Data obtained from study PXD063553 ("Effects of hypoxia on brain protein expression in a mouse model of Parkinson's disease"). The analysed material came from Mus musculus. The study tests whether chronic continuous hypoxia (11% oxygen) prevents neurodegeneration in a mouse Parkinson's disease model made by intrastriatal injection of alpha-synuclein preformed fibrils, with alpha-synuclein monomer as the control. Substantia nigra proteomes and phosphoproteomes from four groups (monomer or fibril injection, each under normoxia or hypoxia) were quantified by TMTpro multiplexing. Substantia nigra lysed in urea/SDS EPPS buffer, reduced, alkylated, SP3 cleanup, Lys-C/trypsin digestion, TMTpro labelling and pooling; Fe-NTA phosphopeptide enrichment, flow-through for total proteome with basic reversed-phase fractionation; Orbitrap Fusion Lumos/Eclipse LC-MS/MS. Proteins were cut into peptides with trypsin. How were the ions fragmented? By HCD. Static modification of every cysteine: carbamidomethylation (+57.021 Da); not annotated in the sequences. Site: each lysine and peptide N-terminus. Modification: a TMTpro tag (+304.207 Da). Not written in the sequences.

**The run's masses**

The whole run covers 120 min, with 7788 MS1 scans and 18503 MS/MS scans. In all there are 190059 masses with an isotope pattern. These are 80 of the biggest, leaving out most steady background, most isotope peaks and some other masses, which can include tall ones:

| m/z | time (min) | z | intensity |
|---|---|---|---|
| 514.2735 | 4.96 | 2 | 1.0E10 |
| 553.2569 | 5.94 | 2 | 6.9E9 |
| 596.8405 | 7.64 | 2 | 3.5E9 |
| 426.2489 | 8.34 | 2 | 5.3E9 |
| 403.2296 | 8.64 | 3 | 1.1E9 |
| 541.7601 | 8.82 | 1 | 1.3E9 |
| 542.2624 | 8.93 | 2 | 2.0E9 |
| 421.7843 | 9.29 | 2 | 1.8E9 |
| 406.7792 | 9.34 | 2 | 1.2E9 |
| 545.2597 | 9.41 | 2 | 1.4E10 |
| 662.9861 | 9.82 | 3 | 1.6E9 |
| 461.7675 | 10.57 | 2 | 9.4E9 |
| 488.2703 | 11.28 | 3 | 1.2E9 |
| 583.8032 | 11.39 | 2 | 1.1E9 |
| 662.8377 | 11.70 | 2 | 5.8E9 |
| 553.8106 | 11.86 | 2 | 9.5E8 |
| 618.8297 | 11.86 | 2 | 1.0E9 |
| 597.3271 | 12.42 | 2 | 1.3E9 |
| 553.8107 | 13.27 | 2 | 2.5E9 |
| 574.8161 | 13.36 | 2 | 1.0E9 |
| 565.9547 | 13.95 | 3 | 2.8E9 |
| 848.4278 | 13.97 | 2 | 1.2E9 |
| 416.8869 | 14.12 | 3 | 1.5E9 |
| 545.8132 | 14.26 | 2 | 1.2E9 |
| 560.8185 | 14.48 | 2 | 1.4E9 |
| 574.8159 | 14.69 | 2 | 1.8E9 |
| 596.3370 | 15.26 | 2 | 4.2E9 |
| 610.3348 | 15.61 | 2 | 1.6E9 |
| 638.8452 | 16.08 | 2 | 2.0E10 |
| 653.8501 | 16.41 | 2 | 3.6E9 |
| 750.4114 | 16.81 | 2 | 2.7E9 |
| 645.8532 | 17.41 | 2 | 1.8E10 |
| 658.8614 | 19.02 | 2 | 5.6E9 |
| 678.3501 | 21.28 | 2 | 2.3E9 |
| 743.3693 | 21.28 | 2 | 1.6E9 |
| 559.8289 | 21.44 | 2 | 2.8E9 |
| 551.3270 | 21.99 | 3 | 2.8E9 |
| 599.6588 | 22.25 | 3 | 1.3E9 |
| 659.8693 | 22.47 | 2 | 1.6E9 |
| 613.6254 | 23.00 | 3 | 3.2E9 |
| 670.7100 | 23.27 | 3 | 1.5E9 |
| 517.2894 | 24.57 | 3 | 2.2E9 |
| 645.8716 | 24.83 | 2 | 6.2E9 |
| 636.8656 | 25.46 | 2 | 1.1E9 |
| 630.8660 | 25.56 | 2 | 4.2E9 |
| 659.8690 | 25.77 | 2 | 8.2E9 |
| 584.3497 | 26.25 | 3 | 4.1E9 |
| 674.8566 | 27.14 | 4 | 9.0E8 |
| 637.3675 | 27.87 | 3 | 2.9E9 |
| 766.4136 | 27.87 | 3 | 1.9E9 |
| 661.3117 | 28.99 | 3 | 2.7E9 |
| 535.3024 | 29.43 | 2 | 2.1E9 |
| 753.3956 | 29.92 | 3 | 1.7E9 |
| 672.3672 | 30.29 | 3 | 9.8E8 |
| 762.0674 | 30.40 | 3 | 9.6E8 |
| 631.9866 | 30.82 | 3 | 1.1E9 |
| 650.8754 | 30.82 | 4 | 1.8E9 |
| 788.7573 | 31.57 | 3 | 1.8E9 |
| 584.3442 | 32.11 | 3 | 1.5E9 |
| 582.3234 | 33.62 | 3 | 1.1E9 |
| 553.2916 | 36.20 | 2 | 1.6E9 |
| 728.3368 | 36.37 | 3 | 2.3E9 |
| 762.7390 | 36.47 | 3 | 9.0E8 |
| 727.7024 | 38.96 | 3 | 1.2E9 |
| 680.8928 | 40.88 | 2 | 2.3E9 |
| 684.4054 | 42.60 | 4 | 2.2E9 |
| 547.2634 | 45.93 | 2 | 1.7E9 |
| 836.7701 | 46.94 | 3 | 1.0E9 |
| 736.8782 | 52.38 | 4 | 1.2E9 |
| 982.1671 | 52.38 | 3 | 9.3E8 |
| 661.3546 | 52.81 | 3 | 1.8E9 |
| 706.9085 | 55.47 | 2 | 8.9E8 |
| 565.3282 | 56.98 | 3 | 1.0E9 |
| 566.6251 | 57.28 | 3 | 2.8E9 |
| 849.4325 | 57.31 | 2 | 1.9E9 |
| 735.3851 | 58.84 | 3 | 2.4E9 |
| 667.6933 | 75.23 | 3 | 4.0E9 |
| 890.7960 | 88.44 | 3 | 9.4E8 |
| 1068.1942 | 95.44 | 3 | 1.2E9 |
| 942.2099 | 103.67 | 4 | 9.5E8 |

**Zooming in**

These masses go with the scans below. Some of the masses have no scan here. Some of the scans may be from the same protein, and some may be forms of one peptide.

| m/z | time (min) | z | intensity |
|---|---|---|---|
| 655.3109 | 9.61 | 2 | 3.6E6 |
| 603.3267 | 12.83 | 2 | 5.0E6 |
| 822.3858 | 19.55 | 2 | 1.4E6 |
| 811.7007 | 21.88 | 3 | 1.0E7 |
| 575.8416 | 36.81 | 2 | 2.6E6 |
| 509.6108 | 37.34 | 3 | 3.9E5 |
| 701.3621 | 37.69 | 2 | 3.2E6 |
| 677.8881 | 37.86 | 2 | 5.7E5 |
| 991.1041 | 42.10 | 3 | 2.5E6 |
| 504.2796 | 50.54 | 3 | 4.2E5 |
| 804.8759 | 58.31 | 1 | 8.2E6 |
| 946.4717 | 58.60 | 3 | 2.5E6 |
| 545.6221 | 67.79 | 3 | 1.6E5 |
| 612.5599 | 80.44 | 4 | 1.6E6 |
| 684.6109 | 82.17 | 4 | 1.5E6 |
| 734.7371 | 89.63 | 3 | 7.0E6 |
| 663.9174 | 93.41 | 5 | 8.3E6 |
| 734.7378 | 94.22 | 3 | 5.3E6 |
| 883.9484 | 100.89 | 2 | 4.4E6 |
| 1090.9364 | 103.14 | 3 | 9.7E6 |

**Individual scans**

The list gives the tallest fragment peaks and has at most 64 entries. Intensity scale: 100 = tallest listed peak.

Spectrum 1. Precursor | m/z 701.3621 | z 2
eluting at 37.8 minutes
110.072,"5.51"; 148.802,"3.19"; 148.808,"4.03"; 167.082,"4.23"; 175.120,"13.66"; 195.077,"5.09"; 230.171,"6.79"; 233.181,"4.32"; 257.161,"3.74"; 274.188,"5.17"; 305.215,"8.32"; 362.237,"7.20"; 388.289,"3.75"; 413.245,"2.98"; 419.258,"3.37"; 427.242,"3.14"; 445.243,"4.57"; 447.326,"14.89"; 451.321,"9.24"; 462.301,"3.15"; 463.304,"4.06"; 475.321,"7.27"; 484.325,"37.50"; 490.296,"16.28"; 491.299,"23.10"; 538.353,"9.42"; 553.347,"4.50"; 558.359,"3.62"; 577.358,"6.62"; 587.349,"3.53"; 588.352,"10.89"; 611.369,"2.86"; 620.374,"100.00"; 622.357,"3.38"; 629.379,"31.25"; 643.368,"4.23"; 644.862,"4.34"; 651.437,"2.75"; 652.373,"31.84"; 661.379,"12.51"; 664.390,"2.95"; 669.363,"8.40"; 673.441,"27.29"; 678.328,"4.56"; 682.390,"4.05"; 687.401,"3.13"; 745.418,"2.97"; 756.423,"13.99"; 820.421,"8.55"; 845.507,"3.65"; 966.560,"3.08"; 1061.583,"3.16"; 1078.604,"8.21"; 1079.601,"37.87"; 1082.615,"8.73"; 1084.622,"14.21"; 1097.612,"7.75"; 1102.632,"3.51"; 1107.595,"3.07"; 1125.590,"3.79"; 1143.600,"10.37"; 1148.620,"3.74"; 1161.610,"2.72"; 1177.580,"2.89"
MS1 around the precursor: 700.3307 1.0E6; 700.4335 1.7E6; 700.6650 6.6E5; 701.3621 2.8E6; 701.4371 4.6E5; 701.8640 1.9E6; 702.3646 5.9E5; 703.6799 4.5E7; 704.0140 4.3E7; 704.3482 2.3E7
Ions assigned: 484.325 -> y4, 652.373 -> parent-H3PO4 2+, 447.326 -> a2, 175.120 -> y1, 820.421 -> b5-H3PO4, 669.363 -> parent-CH4SO 2+, 305.215 -> tag ion, 475.321 -> b2, 362.237 -> b1, 274.188 -> y2, 553.347 -> y5-H3PO4, 682.390 -> y6-H3PO4, 257.161 -> y2-NH3, 558.359 -> b3-CH4SO, 622.357 -> b3, 687.401 -> b4-CH4SO
Candidate peptides:
* GIM[Oxidation]ES[Phospho]PIVR (prob. 0.99)
From: MAGUK p55 subfamily member 2 (Mpp2, Q9WV34)

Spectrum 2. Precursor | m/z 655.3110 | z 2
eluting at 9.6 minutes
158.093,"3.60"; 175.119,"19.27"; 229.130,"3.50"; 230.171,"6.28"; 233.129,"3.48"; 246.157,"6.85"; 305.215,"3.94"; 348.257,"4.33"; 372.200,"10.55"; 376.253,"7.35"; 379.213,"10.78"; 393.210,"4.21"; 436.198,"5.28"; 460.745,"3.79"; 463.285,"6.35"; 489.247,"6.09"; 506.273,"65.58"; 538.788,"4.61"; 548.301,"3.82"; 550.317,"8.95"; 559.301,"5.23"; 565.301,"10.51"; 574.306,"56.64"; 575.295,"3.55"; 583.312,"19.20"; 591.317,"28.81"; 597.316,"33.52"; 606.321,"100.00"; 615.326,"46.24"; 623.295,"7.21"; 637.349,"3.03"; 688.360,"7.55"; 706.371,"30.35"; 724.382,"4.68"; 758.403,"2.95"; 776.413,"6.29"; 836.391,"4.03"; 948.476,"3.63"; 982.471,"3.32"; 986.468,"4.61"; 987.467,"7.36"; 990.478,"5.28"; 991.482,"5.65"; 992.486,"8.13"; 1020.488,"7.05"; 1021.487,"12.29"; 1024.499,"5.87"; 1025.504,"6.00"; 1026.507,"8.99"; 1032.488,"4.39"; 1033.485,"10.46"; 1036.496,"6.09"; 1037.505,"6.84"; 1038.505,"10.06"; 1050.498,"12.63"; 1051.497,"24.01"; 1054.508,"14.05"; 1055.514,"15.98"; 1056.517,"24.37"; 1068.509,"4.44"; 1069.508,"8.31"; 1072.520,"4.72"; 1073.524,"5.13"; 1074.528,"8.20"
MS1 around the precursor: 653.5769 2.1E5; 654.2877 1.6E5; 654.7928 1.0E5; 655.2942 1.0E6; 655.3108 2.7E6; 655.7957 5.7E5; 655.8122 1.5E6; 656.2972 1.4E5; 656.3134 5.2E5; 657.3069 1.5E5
Ions assigned: 606.321 -> parent-H3PO4 2+, 506.273 -> y4, 706.371 -> b5-H3PO4, 175.119 -> y1, 550.317 -> b3, 376.253 -> b1, 246.157 -> y2, 463.285 -> b2, 489.247 -> y4-NH3, 348.257 -> a1, 836.391 -> y8-H3PO4, 305.215 -> tag ion, 158.093 -> y1-NH3, 575.295 -> y5-H3PO4, 229.130 -> y2-NH3, 637.349 -> b4
Candidate peptides:
* ASSSS[Phospho]PYAR (prob. 0.98)
From: Voltage-dependent calcium channel gamma-4 subunit (Cacng4, Q9JJV4)

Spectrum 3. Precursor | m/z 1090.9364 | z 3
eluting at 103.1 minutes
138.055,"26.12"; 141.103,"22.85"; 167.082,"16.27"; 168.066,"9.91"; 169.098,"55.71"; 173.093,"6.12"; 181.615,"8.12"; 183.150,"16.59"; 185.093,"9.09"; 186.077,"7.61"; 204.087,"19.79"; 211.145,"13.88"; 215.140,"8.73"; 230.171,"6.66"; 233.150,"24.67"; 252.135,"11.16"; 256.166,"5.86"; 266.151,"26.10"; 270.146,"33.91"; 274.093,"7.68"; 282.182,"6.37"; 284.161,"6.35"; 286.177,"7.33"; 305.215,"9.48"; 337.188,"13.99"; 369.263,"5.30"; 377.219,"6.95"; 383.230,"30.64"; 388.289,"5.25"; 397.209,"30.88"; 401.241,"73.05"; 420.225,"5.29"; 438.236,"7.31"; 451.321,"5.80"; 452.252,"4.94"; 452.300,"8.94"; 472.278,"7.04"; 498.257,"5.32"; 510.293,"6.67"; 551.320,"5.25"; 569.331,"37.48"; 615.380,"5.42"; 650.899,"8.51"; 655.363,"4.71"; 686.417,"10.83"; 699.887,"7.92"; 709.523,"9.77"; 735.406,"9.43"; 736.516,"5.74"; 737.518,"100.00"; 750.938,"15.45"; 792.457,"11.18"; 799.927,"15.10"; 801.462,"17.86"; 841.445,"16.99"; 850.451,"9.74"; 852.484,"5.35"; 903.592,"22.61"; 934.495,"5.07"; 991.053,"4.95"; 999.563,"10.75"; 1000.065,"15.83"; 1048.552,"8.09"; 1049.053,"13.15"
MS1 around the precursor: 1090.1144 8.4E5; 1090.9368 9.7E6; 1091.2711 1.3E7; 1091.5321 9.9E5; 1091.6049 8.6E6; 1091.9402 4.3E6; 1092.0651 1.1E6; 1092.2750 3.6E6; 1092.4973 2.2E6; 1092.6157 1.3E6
Ions assigned: 737.518 -> b1, 401.241 -> y4, 169.098 -> int(PA), 569.331 -> y6, 270.146 -> int(TPA), 397.209 -> int(PALD), 383.230 -> y4-H2O, 266.151 -> int(PAP), 233.150 -> y2, 141.103 -> int(PA-CO), 903.592 -> b3-H3PO4, 801.462 -> b10-H3PO4 2+, 841.445 -> b10-H2O 2+, 183.150 -> int(LP-CO), 167.082 -> int(PS-H2O), 1000.065 -> b14-H3PO4 2+ 13C, 750.938 -> b9-H3PO4 2+, 799.927 -> b9 2+, 337.188 -> int(PAPA), 211.145 -> int(LP), 1049.053 -> b14 2+ 13C, 252.135 -> int(TPA-H2O), 686.417 -> b8-H3PO4 2+, 999.563 -> b14-H3PO4 2+, 709.523 -> a1, 850.451 -> b10 2+, 305.215 -> tag ion, 735.406 -> b8 2+, 185.093 -> int(PS), 452.300 -> b3-H3PO4 2+, 215.140 -> y2-H2O, 650.899 -> b7-H3PO4 2+, 1048.552 -> b14 2+, 699.887 -> b7 2+, 286.177 -> y3-H2O, 438.236 -> int(PAPAT), 472.278 -> y5, 510.293 -> int(PALDL), 282.182 -> int(PAL), 284.161 -> int(PSV), 173.093 -> int(AT), 615.380 -> b6-H3PO4 2+, 852.484 -> y9, 369.263 -> b1 2+, 551.320 -> y6-H2O, 934.495 -> b12 2+, 452.252 -> int(PSVPA), 655.363 -> b6-H2O 2+
Candidate peptides:
* KPS[Phospho]PTQAAETPALDLPLPSVPAPATL (prob. 0.98)
From: Negative elongation factor B (Nelfb, Q8C4Y3)

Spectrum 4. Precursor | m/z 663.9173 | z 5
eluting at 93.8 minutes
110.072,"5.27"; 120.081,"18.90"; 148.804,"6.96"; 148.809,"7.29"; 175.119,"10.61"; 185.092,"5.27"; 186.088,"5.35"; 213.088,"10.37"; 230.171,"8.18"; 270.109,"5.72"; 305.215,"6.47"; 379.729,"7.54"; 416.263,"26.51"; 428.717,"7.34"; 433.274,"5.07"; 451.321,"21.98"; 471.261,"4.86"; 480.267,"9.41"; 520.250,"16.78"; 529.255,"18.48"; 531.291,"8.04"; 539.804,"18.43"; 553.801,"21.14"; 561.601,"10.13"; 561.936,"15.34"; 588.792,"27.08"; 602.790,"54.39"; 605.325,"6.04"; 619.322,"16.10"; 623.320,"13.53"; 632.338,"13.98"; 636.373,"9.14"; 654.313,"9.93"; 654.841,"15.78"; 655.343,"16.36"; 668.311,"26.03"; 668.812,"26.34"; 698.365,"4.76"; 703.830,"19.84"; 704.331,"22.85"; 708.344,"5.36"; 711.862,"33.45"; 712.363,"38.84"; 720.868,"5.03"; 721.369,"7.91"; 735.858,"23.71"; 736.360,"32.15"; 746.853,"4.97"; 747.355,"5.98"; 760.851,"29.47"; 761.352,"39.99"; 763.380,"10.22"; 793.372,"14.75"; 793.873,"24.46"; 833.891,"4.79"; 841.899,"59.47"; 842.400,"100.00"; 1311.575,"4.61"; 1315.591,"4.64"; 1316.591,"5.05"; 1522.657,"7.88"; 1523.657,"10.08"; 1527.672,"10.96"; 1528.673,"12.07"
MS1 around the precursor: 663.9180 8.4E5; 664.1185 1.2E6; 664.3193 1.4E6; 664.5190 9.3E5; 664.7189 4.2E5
Ions assigned: none
Candidate peptides: unknown

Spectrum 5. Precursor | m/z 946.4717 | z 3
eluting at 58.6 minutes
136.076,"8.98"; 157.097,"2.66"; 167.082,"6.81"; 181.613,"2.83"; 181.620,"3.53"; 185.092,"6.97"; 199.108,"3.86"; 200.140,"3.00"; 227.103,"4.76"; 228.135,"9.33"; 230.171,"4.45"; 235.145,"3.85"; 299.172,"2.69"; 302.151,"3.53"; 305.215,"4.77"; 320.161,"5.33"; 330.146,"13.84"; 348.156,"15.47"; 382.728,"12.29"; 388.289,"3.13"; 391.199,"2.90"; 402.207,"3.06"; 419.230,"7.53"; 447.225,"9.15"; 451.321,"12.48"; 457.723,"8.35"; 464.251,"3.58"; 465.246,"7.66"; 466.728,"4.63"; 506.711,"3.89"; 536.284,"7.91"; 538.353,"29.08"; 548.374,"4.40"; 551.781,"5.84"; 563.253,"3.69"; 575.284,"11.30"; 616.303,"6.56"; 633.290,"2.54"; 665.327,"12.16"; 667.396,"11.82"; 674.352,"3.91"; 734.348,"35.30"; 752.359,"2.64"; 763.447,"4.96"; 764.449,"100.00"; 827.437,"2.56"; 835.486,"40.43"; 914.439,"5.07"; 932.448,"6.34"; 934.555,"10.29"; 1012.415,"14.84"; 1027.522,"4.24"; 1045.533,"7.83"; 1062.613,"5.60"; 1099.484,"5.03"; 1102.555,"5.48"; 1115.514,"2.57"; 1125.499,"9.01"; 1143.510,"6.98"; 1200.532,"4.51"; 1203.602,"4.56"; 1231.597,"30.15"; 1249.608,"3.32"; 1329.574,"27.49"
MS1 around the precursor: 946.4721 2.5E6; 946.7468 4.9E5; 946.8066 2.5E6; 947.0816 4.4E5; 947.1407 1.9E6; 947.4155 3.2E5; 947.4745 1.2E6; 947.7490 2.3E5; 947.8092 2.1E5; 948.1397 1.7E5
Ions assigned: 764.449 -> y4, 835.486 -> y5, 734.348 -> b4-H3PO4, 1231.597 -> b9-H3PO4, 538.353 -> y2, 1329.574 -> b9, 348.156 -> int(PSY), 1012.415 -> b6-H2O, 330.146 -> int(PSY-H2O), 451.321 -> y1, 382.728 -> y4 2+, 665.327 -> b3, 667.396 -> y3, 575.284 -> int(PSYVQ), 934.555 -> y6, 228.135 -> int(VQ), 447.225 -> int(PSYV), 1125.499 -> b7-H2O, 136.076 -> immonium Y, 536.284 -> b2, 1045.533 -> b7-H3PO4, 465.246 -> b1, 1143.510 -> b7, 185.092 -> int(PS), 167.082 -> int(PS-H2O), 932.448 -> b6-H3PO4, 1062.613 -> y7, 1102.555 -> b8-H3PO4, 305.215 -> tag ion, 227.103 -> int(EP), 1200.532 -> b8, 674.352 -> int(PSYVQV), 199.108 -> int(PT), 200.140 -> int(VQ-CO), 391.199 -> int(YVQ), 299.172 -> int(QVA), 157.097 -> int(PS-CO), 1115.514 -> a7
Candidate peptides:
* CAES[Phospho]PTLGEPSYVQVAPESK (prob. 0.98)
From: Frmpd3 (Frmpd3, A0A3G0YW97)

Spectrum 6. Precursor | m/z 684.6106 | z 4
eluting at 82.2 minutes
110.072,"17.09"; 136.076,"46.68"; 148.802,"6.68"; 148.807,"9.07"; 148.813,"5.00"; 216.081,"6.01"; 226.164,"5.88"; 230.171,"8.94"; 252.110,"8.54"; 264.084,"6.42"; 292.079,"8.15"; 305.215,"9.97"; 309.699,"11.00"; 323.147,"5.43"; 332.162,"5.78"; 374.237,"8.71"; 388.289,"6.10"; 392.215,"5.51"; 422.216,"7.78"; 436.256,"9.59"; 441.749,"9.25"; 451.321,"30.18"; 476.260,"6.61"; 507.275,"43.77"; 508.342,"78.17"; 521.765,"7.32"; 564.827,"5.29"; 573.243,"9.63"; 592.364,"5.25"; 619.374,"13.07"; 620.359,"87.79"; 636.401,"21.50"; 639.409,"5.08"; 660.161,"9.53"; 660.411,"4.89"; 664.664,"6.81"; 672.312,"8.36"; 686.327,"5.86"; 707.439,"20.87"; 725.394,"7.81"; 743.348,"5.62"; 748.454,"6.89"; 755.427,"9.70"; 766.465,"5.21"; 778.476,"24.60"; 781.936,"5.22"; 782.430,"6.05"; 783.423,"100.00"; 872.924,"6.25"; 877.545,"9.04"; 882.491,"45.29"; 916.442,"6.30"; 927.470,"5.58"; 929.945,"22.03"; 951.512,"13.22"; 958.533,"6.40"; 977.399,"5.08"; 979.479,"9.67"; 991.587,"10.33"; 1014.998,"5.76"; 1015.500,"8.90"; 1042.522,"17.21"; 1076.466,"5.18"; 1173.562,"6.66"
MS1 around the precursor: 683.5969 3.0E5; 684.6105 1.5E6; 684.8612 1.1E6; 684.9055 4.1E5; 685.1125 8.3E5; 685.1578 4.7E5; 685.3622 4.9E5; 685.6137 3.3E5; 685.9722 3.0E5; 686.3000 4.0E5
Ions assigned: 783.423 -> b4, 620.359 -> b3, 508.342 -> y2, 136.076 -> immonium Y, 882.491 -> b5, 507.275 -> b2, 451.321 -> y1, 778.476 -> y5, 929.945 -> b13 2+, 636.401 -> y3, 707.439 -> y4, 1042.522 -> b6, 110.072 -> immonium H, 619.374 -> y3-NH3, 991.587 -> y7, 305.215 -> tag ion, 755.427 -> a4, 979.479 -> b14 2+, 877.545 -> y6, 1015.500 -> b15 2+ 13C, 252.110 -> int(HN), 292.079 -> int(CM), 725.394 -> y11 2+, 422.216 -> int(AHNV), 1173.562 -> b7, 264.084 -> int(CM-CO), 872.924 -> b12 2+, 226.164 -> y1 2+, 332.162 -> int(MIS), 1014.998 -> b15 2+, 927.470 -> y14 2+, 323.147 -> int(AHN), 564.827 -> y8 2+, 592.364 -> a3, 781.936 -> y12 2+
Candidate peptides:
* SDIYVCMISYAHNVAAQGK (prob. 0.99)
From: Rab GDP dissociation inhibitor alpha (Gdi1, P50396)

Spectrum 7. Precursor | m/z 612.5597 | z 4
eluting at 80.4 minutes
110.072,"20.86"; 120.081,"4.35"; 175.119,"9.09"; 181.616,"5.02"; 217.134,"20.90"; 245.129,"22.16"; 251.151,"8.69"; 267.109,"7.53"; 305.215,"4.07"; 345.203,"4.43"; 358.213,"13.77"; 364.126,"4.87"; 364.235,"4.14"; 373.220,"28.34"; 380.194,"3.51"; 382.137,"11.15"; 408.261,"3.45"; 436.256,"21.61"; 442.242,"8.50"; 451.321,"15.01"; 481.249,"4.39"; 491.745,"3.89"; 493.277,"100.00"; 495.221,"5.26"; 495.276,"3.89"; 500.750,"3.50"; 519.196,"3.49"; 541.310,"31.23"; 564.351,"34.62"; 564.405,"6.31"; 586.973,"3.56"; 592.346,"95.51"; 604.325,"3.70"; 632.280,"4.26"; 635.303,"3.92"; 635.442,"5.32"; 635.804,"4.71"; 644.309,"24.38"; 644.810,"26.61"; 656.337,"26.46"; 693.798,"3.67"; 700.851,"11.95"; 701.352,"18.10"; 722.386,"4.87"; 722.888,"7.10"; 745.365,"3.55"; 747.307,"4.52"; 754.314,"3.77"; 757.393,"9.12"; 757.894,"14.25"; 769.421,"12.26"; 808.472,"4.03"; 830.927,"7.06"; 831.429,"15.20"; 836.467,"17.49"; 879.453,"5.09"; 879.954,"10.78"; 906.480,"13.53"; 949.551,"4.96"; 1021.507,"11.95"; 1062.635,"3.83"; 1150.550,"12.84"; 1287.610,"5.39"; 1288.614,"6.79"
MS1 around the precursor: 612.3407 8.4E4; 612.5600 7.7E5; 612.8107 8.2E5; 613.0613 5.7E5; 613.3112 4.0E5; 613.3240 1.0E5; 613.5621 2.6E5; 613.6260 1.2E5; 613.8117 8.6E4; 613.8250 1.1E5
Ions assigned: 493.277 -> b2, 592.346 -> b3, 564.351 -> a3, 541.310 -> y5-H3PO4, 373.220 -> y3, 644.810 -> y11-H3PO4 2+ 13C, 656.337 -> y6-H3PO4, 644.309 -> y11-H3PO4 2+, 245.129 -> int(PF), 436.256 -> b1, 217.134 -> int(PF-CO), 110.072 -> immonium H, 701.352 -> y12-H3PO4 2+ 13C, 836.467 -> b5, 757.894 -> y13-H3PO4 2+ 13C, 358.213 -> int(PFL), 906.480 -> y8-H3PO4, 1150.550 -> y10-H3PO4, 769.421 -> y7-H3PO4, 700.851 -> y12-H3PO4 2+, 1021.507 -> y9-H3PO4, 382.137 -> int(HED), 757.393 -> y13-H3PO4 2+, 175.119 -> y1, 251.151 -> int(LH), 442.242 -> y4-H3PO4, 267.109 -> int(HE), 722.888 -> b10 2+ 13C, 830.927 -> y14-H3PO4 2+, 1288.614 -> y11-H3PO4 13C, 1287.610 -> y11-H3PO4, 495.221 -> int(LHED), 879.453 -> y15-H3PO4 2+, 949.551 -> b6, 364.126 -> int(VS[Phospho]P), 722.386 -> b10 2+, 120.081 -> immonium F, 364.235 -> int(LLH), 305.215 -> tag ion, 808.472 -> a5, 1062.635 -> b7, 754.314 -> y6, 380.194 -> int(LHE), 519.196 -> int(HEDH), 408.261 -> a1
Candidate peptides:
* MGVPFLLHEDHLDVS[Phospho]PTR (prob. 0.99)
From: Protein unc-80 homolog (Unc80, Q8BLN6)

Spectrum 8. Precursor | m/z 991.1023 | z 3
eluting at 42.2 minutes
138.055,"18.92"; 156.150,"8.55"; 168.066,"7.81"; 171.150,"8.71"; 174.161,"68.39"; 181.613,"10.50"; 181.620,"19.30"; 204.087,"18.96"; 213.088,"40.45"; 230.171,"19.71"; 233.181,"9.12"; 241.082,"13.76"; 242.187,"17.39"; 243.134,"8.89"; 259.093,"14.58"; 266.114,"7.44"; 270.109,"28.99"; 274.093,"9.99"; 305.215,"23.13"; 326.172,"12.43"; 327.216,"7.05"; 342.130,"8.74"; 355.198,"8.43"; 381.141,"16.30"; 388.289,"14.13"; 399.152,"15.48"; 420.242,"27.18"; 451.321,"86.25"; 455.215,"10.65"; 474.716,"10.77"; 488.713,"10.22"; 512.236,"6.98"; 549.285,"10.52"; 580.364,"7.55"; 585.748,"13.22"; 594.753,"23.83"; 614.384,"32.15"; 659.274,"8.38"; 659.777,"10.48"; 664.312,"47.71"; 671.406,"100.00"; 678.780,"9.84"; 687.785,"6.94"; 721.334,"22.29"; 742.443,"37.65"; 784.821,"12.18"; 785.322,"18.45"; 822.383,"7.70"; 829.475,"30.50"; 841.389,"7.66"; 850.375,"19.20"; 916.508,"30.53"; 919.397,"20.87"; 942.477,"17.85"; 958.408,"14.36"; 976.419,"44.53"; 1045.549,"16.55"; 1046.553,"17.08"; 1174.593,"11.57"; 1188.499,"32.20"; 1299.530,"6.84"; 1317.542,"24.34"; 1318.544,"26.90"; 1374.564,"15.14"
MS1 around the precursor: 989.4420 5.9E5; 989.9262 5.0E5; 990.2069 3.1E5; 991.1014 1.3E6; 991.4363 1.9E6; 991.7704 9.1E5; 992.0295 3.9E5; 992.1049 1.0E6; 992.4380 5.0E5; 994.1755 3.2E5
Ions assigned: 671.406 -> y3, 451.321 -> y1, 664.312 -> b3, 976.419 -> b7-H3PO4, 213.088 -> int(PD), 742.443 -> y4, 1188.499 -> b9-H3PO4, 614.384 -> y2, 916.508 -> y6, 829.475 -> y5, 270.109 -> int(GPD), 420.242 -> b1, 1318.544 -> b10-H3PO4 13C, 1317.542 -> b10-H3PO4, 305.215 -> tag ion, 721.334 -> b4, 919.397 -> b6-H3PO4, 850.375 -> b5, 1046.553 -> y7 13C, 1045.549 -> y7, 399.152 -> int(GPDE), 1374.564 -> b11-H3PO4, 259.093 -> int(EE), 241.082 -> int(EE-H2O), 326.172 -> int(PDL), 1174.593 -> y8, 455.215 -> int(PDLE), 549.285 -> b2, 243.134 -> int(LE), 342.130 -> int(PDE), 822.383 -> a5
Candidate peptides:
* DEDGES[Phospho]GPDEGPDLEESSAGYK (prob. 0.99)
From: Histone deacetylase 5 (Hdac5, Q9Z2V6)

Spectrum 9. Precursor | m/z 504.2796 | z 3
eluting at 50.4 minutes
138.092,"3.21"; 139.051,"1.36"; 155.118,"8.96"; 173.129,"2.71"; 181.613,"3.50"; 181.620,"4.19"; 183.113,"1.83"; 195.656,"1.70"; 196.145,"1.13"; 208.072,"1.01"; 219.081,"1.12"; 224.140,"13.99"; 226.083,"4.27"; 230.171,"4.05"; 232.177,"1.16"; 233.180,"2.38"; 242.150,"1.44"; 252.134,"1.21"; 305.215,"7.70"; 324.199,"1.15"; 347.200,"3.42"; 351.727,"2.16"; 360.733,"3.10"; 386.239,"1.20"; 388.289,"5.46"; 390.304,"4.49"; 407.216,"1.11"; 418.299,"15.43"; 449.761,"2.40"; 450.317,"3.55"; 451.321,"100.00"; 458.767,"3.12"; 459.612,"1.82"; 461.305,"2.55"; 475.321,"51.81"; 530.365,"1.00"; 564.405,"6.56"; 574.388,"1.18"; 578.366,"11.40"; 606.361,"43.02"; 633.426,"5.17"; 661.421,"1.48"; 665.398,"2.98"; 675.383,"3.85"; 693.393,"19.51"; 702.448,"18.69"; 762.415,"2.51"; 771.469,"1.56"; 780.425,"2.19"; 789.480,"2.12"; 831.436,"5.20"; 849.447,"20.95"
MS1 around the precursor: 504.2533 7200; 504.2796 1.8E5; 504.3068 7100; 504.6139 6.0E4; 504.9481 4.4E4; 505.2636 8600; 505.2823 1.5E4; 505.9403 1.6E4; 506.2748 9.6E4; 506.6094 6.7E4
Ions assigned: 451.321 -> y1, 475.321 -> b2, 606.361 -> b3, 849.447 -> b6-H3PO4, 693.393 -> b4, 418.299 -> b1, 578.366 -> a3, 305.215 -> tag ion, 564.405 -> y2, 633.426 -> y3-H3PO4, 390.304 -> a1, 675.383 -> b4-H2O, 360.733 -> y4-H3PO4 2+, 665.398 -> a4, 762.415 -> b5-H2O, 780.425 -> b5, 219.081 -> int(MS)
Candidate peptides:
* IGMSSS[Phospho]IK (prob. 0.95)
From: Solute carrier organic anion transporter family member 1C1 (Slco1c1, Q9ERB5)

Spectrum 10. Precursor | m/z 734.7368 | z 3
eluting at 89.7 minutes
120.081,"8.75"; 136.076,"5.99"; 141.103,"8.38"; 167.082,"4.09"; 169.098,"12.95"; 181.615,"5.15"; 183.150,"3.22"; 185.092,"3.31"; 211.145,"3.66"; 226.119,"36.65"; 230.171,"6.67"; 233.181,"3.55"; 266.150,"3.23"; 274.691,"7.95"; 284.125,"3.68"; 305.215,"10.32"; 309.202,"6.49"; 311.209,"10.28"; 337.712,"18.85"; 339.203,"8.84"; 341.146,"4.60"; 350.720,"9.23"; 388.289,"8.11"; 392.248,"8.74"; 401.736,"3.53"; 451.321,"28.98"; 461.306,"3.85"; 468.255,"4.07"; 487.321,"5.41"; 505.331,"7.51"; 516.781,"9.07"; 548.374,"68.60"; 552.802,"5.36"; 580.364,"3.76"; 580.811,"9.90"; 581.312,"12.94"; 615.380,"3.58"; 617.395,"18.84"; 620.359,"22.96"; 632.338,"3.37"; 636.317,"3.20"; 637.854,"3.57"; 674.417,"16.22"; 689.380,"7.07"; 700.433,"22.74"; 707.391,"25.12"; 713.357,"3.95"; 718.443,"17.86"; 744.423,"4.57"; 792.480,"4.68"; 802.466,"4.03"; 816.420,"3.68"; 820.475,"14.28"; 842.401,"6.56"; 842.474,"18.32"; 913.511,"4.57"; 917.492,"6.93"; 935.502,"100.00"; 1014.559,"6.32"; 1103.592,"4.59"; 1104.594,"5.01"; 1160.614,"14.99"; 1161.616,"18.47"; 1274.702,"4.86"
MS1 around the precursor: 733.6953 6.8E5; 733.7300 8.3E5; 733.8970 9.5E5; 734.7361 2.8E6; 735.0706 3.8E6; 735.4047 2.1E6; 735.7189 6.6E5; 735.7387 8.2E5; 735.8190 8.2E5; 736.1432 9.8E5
Ions assigned: 935.502 -> b6, 548.374 -> y2, 226.119 -> int(PAG), 451.321 -> y1, 707.391 -> b4, 620.359 -> b3, 617.395 -> y3-H3PO4, 1161.616 -> b9 13C, 718.443 -> y4-H3PO4, 1160.614 -> b9, 820.475 -> b5, 169.098 -> int(PA), 305.215 -> tag ion, 339.203 -> int(PAGL), 392.248 -> b1, 141.103 -> int(PA-CO), 274.691 -> y2 2+, 505.331 -> b2, 689.380 -> b4-H2O, 917.492 -> b6-H2O, 309.202 -> y3-H3PO4 2+, 487.321 -> b2-H2O, 1104.594 -> b8 13C, 792.480 -> a5, 341.146 -> int(DPAG), 1103.592 -> b8, 802.466 -> b5-H2O, 816.420 -> y4, 284.125 -> int(DPA)
Candidate peptides:
* SLDSLDPAGLLTS[Phospho]PK (prob. 0.99)
From: Disks large-associated protein 1 (Dlgap1, Q9D415)

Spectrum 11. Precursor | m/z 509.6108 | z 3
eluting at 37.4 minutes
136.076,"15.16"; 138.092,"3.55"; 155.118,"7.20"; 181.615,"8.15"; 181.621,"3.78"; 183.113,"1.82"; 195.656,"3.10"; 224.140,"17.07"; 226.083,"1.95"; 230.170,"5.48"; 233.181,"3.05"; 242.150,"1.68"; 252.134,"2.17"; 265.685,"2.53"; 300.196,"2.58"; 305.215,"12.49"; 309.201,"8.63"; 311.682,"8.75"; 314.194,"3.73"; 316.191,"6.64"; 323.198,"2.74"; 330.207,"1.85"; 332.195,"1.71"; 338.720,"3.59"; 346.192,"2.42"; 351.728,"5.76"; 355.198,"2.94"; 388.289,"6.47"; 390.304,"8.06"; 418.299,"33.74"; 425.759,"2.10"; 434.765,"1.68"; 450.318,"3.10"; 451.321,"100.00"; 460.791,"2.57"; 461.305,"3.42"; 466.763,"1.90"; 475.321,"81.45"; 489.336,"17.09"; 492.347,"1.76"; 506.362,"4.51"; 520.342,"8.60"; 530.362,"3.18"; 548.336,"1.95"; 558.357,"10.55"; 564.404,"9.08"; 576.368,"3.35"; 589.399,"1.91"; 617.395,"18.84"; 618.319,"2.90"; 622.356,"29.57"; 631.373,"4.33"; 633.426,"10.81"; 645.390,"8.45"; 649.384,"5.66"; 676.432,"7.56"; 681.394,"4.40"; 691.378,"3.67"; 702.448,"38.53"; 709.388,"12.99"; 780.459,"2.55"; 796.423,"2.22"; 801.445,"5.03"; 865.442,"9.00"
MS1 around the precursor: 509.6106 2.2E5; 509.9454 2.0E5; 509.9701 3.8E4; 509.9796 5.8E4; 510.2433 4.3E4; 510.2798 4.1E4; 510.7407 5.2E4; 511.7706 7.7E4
Relative to scan 9, this peptide measures about 15.99 Da heavier. Recurring here: scan 9's b1, b2, y1 and y2. Moved by the same mass: scan 9's b3 to 622.356, b4 to 709.388, b5 to 796.423.
Ions assigned: 451.321 -> y1, 475.321 -> b2, 418.299 -> b1, 622.356 -> b3, 709.388 -> b4, 305.215 -> tag ion, 633.426 -> y3-H3PO4, 558.357 -> b3-CH4SO, 564.404 -> y2, 865.442 -> b6-H3PO4, 645.390 -> b4-CH4SO, 390.304 -> a1, 681.394 -> a4, 691.378 -> b4-H2O, 796.423 -> b5
Candidate peptides:
* IGM[Oxidation]SSS[Phospho]IK (prob. 0.95)
From: Solute carrier organic anion transporter family member 1C1 (Slco1c1, Q9ERB5)

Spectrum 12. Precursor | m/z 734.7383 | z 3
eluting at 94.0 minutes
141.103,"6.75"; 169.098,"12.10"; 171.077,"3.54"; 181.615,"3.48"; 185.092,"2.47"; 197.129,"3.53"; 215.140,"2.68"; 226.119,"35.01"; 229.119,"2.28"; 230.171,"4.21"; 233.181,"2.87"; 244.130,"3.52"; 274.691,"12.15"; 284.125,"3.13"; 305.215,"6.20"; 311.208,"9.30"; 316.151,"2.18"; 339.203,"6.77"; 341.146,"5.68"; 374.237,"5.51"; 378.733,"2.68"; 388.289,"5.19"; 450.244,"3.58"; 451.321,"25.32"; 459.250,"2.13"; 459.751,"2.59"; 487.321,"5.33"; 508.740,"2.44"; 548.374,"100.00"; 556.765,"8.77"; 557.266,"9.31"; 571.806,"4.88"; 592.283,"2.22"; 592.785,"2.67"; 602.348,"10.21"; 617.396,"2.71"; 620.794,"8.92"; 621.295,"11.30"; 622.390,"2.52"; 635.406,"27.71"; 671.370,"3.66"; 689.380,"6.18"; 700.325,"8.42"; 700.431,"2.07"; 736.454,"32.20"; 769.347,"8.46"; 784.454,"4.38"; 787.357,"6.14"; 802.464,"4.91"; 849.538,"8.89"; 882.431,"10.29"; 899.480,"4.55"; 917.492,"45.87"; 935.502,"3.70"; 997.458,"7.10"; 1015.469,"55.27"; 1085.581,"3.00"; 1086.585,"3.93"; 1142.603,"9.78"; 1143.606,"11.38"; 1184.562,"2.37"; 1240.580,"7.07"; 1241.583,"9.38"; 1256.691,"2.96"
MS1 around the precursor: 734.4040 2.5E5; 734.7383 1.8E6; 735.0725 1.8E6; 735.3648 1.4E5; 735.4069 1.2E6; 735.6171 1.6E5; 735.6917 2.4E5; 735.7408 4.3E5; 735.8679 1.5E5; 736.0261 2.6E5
Same precursor as scan 10, but 4 min later. A modification may sit on another residue here, which would move the fragments between the two sites. Recurring here: scan 10's y1, y2 and y2 2+.
Ions assigned: 548.374 -> y2, 1015.469 -> b6, 917.492 -> b6-H3PO4, 226.119 -> int(PAG), 736.454 -> y4, 635.406 -> y3, 451.321 -> y1, 274.691 -> y2 2+, 169.098 -> int(PA), 1143.606 -> b9-H3PO4 13C, 882.431 -> b5-H2O, 602.348 -> b3-H3PO4, 1142.603 -> b9-H3PO4, 1241.583 -> b9 13C, 849.538 -> y5, 769.347 -> b4-H2O, 700.325 -> b3, 997.458 -> b6-H2O, 1240.580 -> b9, 339.203 -> int(PAGL), 141.103 -> int(PA-CO), 305.215 -> tag ion, 689.380 -> b4-H3PO4, 787.357 -> b4, 341.146 -> int(DPAG), 487.321 -> b2-H3PO4, 802.464 -> b5-H3PO4, 1086.585 -> b8-H3PO4 13C, 197.129 -> int(LT-H2O), 284.125 -> int(DPA), 1085.581 -> b8-H3PO4, 617.396 -> y3-H2O, 215.140 -> int(LT), 185.092 -> int(SP), 229.119 -> int(LD), 316.151 -> int(LDS)
Candidate peptides:
* S[Phospho]LDSLDPAGLLTSPK (prob. 0.99)
From: Disks large-associated protein 1 (Dlgap1, Q9D415)

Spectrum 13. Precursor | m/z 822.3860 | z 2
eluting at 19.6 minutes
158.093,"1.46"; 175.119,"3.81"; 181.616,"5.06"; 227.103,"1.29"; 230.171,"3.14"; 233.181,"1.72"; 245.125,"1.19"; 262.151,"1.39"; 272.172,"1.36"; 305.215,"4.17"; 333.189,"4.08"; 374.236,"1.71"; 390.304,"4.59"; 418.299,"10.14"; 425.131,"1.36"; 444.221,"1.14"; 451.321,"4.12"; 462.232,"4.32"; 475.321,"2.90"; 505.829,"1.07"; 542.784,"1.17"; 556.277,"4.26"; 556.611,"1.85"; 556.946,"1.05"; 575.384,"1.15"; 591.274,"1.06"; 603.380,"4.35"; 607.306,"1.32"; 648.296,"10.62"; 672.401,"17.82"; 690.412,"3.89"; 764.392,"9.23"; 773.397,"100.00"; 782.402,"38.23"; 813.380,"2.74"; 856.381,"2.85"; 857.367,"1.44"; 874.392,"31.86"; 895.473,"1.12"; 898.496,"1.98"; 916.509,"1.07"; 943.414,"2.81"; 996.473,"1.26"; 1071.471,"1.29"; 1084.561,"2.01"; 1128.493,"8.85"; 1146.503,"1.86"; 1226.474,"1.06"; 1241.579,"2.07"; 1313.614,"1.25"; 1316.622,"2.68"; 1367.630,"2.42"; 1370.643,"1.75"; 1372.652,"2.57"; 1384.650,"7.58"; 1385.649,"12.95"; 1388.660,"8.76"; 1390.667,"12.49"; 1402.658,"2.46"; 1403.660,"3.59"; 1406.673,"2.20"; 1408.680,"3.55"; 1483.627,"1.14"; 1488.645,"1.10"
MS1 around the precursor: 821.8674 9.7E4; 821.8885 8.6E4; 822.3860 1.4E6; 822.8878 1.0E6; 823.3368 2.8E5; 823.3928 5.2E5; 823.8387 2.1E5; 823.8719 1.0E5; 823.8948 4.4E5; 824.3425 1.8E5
Ions assigned: 773.397 -> parent-H3PO4 2+, 874.392 -> y8, 672.401 -> b4-H3PO4, 648.296 -> y6, 418.299 -> b1, 1128.493 -> y11-H3PO4, 390.304 -> a1, 603.380 -> b3, 462.232 -> y4, 305.215 -> tag ion, 333.189 -> y3, 175.119 -> y1, 475.321 -> b2, 856.381 -> y8-H2O, 943.414 -> y9-H3PO4, 813.380 -> parent-H2O 2+, 1084.561 -> b8-H3PO4, 898.496 -> b6-H3PO4, 158.093 -> y1-NH3, 857.367 -> y8-NH3, 262.151 -> y2, 227.103 -> int(PE), 1071.471 -> y10-H3PO4, 996.473 -> b6, 245.125 -> y2-NH3, 575.384 -> a3, 444.221 -> y4-H2O, 591.274 -> y5, 1226.474 -> y11
Candidate peptides:
* LGQS[Phospho]PEGEEASR (prob. 0.99)
From: Calcium/calmodulin-dependent protein kinase type 1B (Pnck, Q9QYK9)

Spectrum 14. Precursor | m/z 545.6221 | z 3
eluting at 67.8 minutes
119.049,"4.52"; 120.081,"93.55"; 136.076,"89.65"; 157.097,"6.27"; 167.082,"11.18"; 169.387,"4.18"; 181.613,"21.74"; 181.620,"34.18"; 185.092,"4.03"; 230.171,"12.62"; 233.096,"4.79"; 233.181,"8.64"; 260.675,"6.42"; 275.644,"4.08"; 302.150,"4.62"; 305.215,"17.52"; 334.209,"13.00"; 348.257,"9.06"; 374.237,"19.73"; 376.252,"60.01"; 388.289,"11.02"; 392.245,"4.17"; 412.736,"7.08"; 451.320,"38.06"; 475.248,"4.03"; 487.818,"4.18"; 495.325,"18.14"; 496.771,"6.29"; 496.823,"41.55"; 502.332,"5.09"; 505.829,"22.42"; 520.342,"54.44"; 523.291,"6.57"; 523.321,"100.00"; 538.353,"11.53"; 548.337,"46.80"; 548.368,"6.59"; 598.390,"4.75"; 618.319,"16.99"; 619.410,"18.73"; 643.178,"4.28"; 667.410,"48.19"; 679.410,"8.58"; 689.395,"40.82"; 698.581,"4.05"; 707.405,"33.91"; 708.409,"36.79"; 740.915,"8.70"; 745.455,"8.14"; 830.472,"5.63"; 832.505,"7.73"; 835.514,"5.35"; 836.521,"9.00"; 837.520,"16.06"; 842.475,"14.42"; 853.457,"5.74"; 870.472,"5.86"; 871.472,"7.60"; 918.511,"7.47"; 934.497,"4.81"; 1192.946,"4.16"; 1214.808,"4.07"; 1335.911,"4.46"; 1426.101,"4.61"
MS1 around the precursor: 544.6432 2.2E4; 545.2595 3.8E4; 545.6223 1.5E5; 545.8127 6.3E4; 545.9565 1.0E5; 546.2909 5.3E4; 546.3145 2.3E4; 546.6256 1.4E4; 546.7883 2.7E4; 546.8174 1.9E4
Ions assigned: 523.321 -> b2, 120.081 -> immonium F, 136.076 -> immonium Y, 376.252 -> b1, 520.342 -> y2-H3PO4, 667.410 -> y3-H3PO4, 689.395 -> b4-H2O, 451.320 -> y1, 707.405 -> b4, 495.325 -> a2, 305.215 -> tag ion, 618.319 -> y2, 842.475 -> a5, 334.209 -> y3-H3PO4 2+, 167.082 -> int(PS-H2O), 348.257 -> a1, 679.410 -> a4, 260.675 -> y2-H3PO4 2+, 157.097 -> int(PS-CO), 870.472 -> b5, 830.472 -> y4-H3PO4, 185.092 -> int(PS)
Candidate peptides:
* AFPSYFS[Phospho]K (prob. 0.99)
From: Cytochrome b-c1 complex subunit 8 (Uqcrq, Q9CQ69)

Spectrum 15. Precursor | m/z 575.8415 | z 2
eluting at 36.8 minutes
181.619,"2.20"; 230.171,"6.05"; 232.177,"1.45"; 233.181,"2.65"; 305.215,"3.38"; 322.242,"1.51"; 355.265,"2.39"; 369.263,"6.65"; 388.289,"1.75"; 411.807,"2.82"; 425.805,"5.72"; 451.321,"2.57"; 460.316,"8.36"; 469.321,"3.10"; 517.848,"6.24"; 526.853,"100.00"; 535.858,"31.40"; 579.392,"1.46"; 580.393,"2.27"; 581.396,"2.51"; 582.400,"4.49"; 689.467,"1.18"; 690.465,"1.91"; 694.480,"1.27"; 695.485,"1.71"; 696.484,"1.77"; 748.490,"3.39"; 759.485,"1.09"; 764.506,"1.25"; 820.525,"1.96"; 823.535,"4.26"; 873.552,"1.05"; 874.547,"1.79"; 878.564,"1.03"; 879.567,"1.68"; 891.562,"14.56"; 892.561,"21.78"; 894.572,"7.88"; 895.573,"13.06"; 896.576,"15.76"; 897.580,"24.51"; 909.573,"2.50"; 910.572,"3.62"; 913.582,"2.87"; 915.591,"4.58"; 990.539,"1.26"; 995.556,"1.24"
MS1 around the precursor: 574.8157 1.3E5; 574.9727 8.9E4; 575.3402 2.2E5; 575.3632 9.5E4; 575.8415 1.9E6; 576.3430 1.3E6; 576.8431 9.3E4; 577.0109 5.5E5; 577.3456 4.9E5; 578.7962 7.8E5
Ions assigned: none
Candidate peptides: unassigned

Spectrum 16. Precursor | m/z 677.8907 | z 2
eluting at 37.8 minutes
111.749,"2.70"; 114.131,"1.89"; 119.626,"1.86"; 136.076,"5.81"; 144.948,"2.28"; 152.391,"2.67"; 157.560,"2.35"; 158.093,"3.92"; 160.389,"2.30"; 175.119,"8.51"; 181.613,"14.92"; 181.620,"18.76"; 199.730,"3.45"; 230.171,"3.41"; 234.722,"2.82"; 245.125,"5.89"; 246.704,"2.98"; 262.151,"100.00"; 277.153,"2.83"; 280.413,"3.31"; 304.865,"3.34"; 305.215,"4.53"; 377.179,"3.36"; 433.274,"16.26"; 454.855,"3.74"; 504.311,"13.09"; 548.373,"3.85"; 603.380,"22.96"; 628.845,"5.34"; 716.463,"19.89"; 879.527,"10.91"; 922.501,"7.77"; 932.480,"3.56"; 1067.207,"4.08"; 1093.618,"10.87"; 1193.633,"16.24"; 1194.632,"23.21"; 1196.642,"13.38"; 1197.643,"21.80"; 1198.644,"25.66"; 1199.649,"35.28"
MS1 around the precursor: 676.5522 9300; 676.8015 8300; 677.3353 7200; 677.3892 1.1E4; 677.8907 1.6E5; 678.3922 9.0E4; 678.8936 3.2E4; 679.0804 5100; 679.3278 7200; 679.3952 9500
Ions assigned: 262.151 -> y2, 603.380 -> b3, 716.463 -> b4, 433.274 -> b1, 504.311 -> b2, 879.527 -> b5, 1093.618 -> b7, 175.119 -> y1, 922.501 -> y8, 245.125 -> y2-NH3, 136.076 -> immonium Y, 305.215 -> tag ion, 158.093 -> y1-NH3, 377.179 -> y3, 277.153 -> int(LY)
Candidate peptides:
* QAVLYVDSR (prob. 0.95)
From: Ketimine reductase mu-crystallin (Crym, O54983)

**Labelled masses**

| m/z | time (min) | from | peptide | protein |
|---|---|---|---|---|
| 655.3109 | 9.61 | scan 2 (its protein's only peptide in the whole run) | ASSSS[Phospho]PYAR | Cacng4 (rests on one peptide) |
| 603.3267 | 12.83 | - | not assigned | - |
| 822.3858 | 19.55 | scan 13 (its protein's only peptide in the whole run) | LGQS[Phospho]PEGEEASR | Pnck (rests on one peptide) |
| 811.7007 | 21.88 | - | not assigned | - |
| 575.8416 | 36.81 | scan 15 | not assigned | - |
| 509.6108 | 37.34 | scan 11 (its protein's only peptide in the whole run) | IGM[Oxidation]SSS[Phospho]IK | Slco1c1 (rests on one peptide) |
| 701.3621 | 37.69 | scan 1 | GIM[Oxidation]ES[Phospho]PIVR | Mpp2 |
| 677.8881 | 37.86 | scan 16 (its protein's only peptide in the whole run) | QAVLYVDSR | Crym (rests on one peptide) |
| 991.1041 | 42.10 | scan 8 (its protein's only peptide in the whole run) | DEDGES[Phospho]GPDEGPDLEESSAGYK | Hdac5 (rests on one peptide) |
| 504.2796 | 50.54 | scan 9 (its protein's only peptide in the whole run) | IGMSSS[Phospho]IK | Slco1c1 (rests on one peptide) |
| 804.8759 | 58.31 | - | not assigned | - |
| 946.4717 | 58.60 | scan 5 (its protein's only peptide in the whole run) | CAES[Phospho]PTLGEPSYVQVAPESK | Frmpd3 (rests on one peptide) |
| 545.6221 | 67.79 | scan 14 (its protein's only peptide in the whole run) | AFPSYFS[Phospho]K | Uqcrq (rests on one peptide) |
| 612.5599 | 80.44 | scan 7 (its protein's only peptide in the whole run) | MGVPFLLHEDHLDVS[Phospho]PTR | Unc80 (rests on one peptide) |
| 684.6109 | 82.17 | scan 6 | SDIYVCMISYAHNVAAQGK | Gdi1 |
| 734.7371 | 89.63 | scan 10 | SLDSLDPAGLLTS[Phospho]PK | Dlgap1 |
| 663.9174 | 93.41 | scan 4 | not assigned | - |
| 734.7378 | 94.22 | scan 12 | S[Phospho]LDSLDPAGLLTSPK | Dlgap1 |
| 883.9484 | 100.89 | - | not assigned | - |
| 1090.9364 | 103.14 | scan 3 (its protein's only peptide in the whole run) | KPS[Phospho]PTQAAETPALDLPLPSVPAPATL | Nelfb (rests on one peptide) |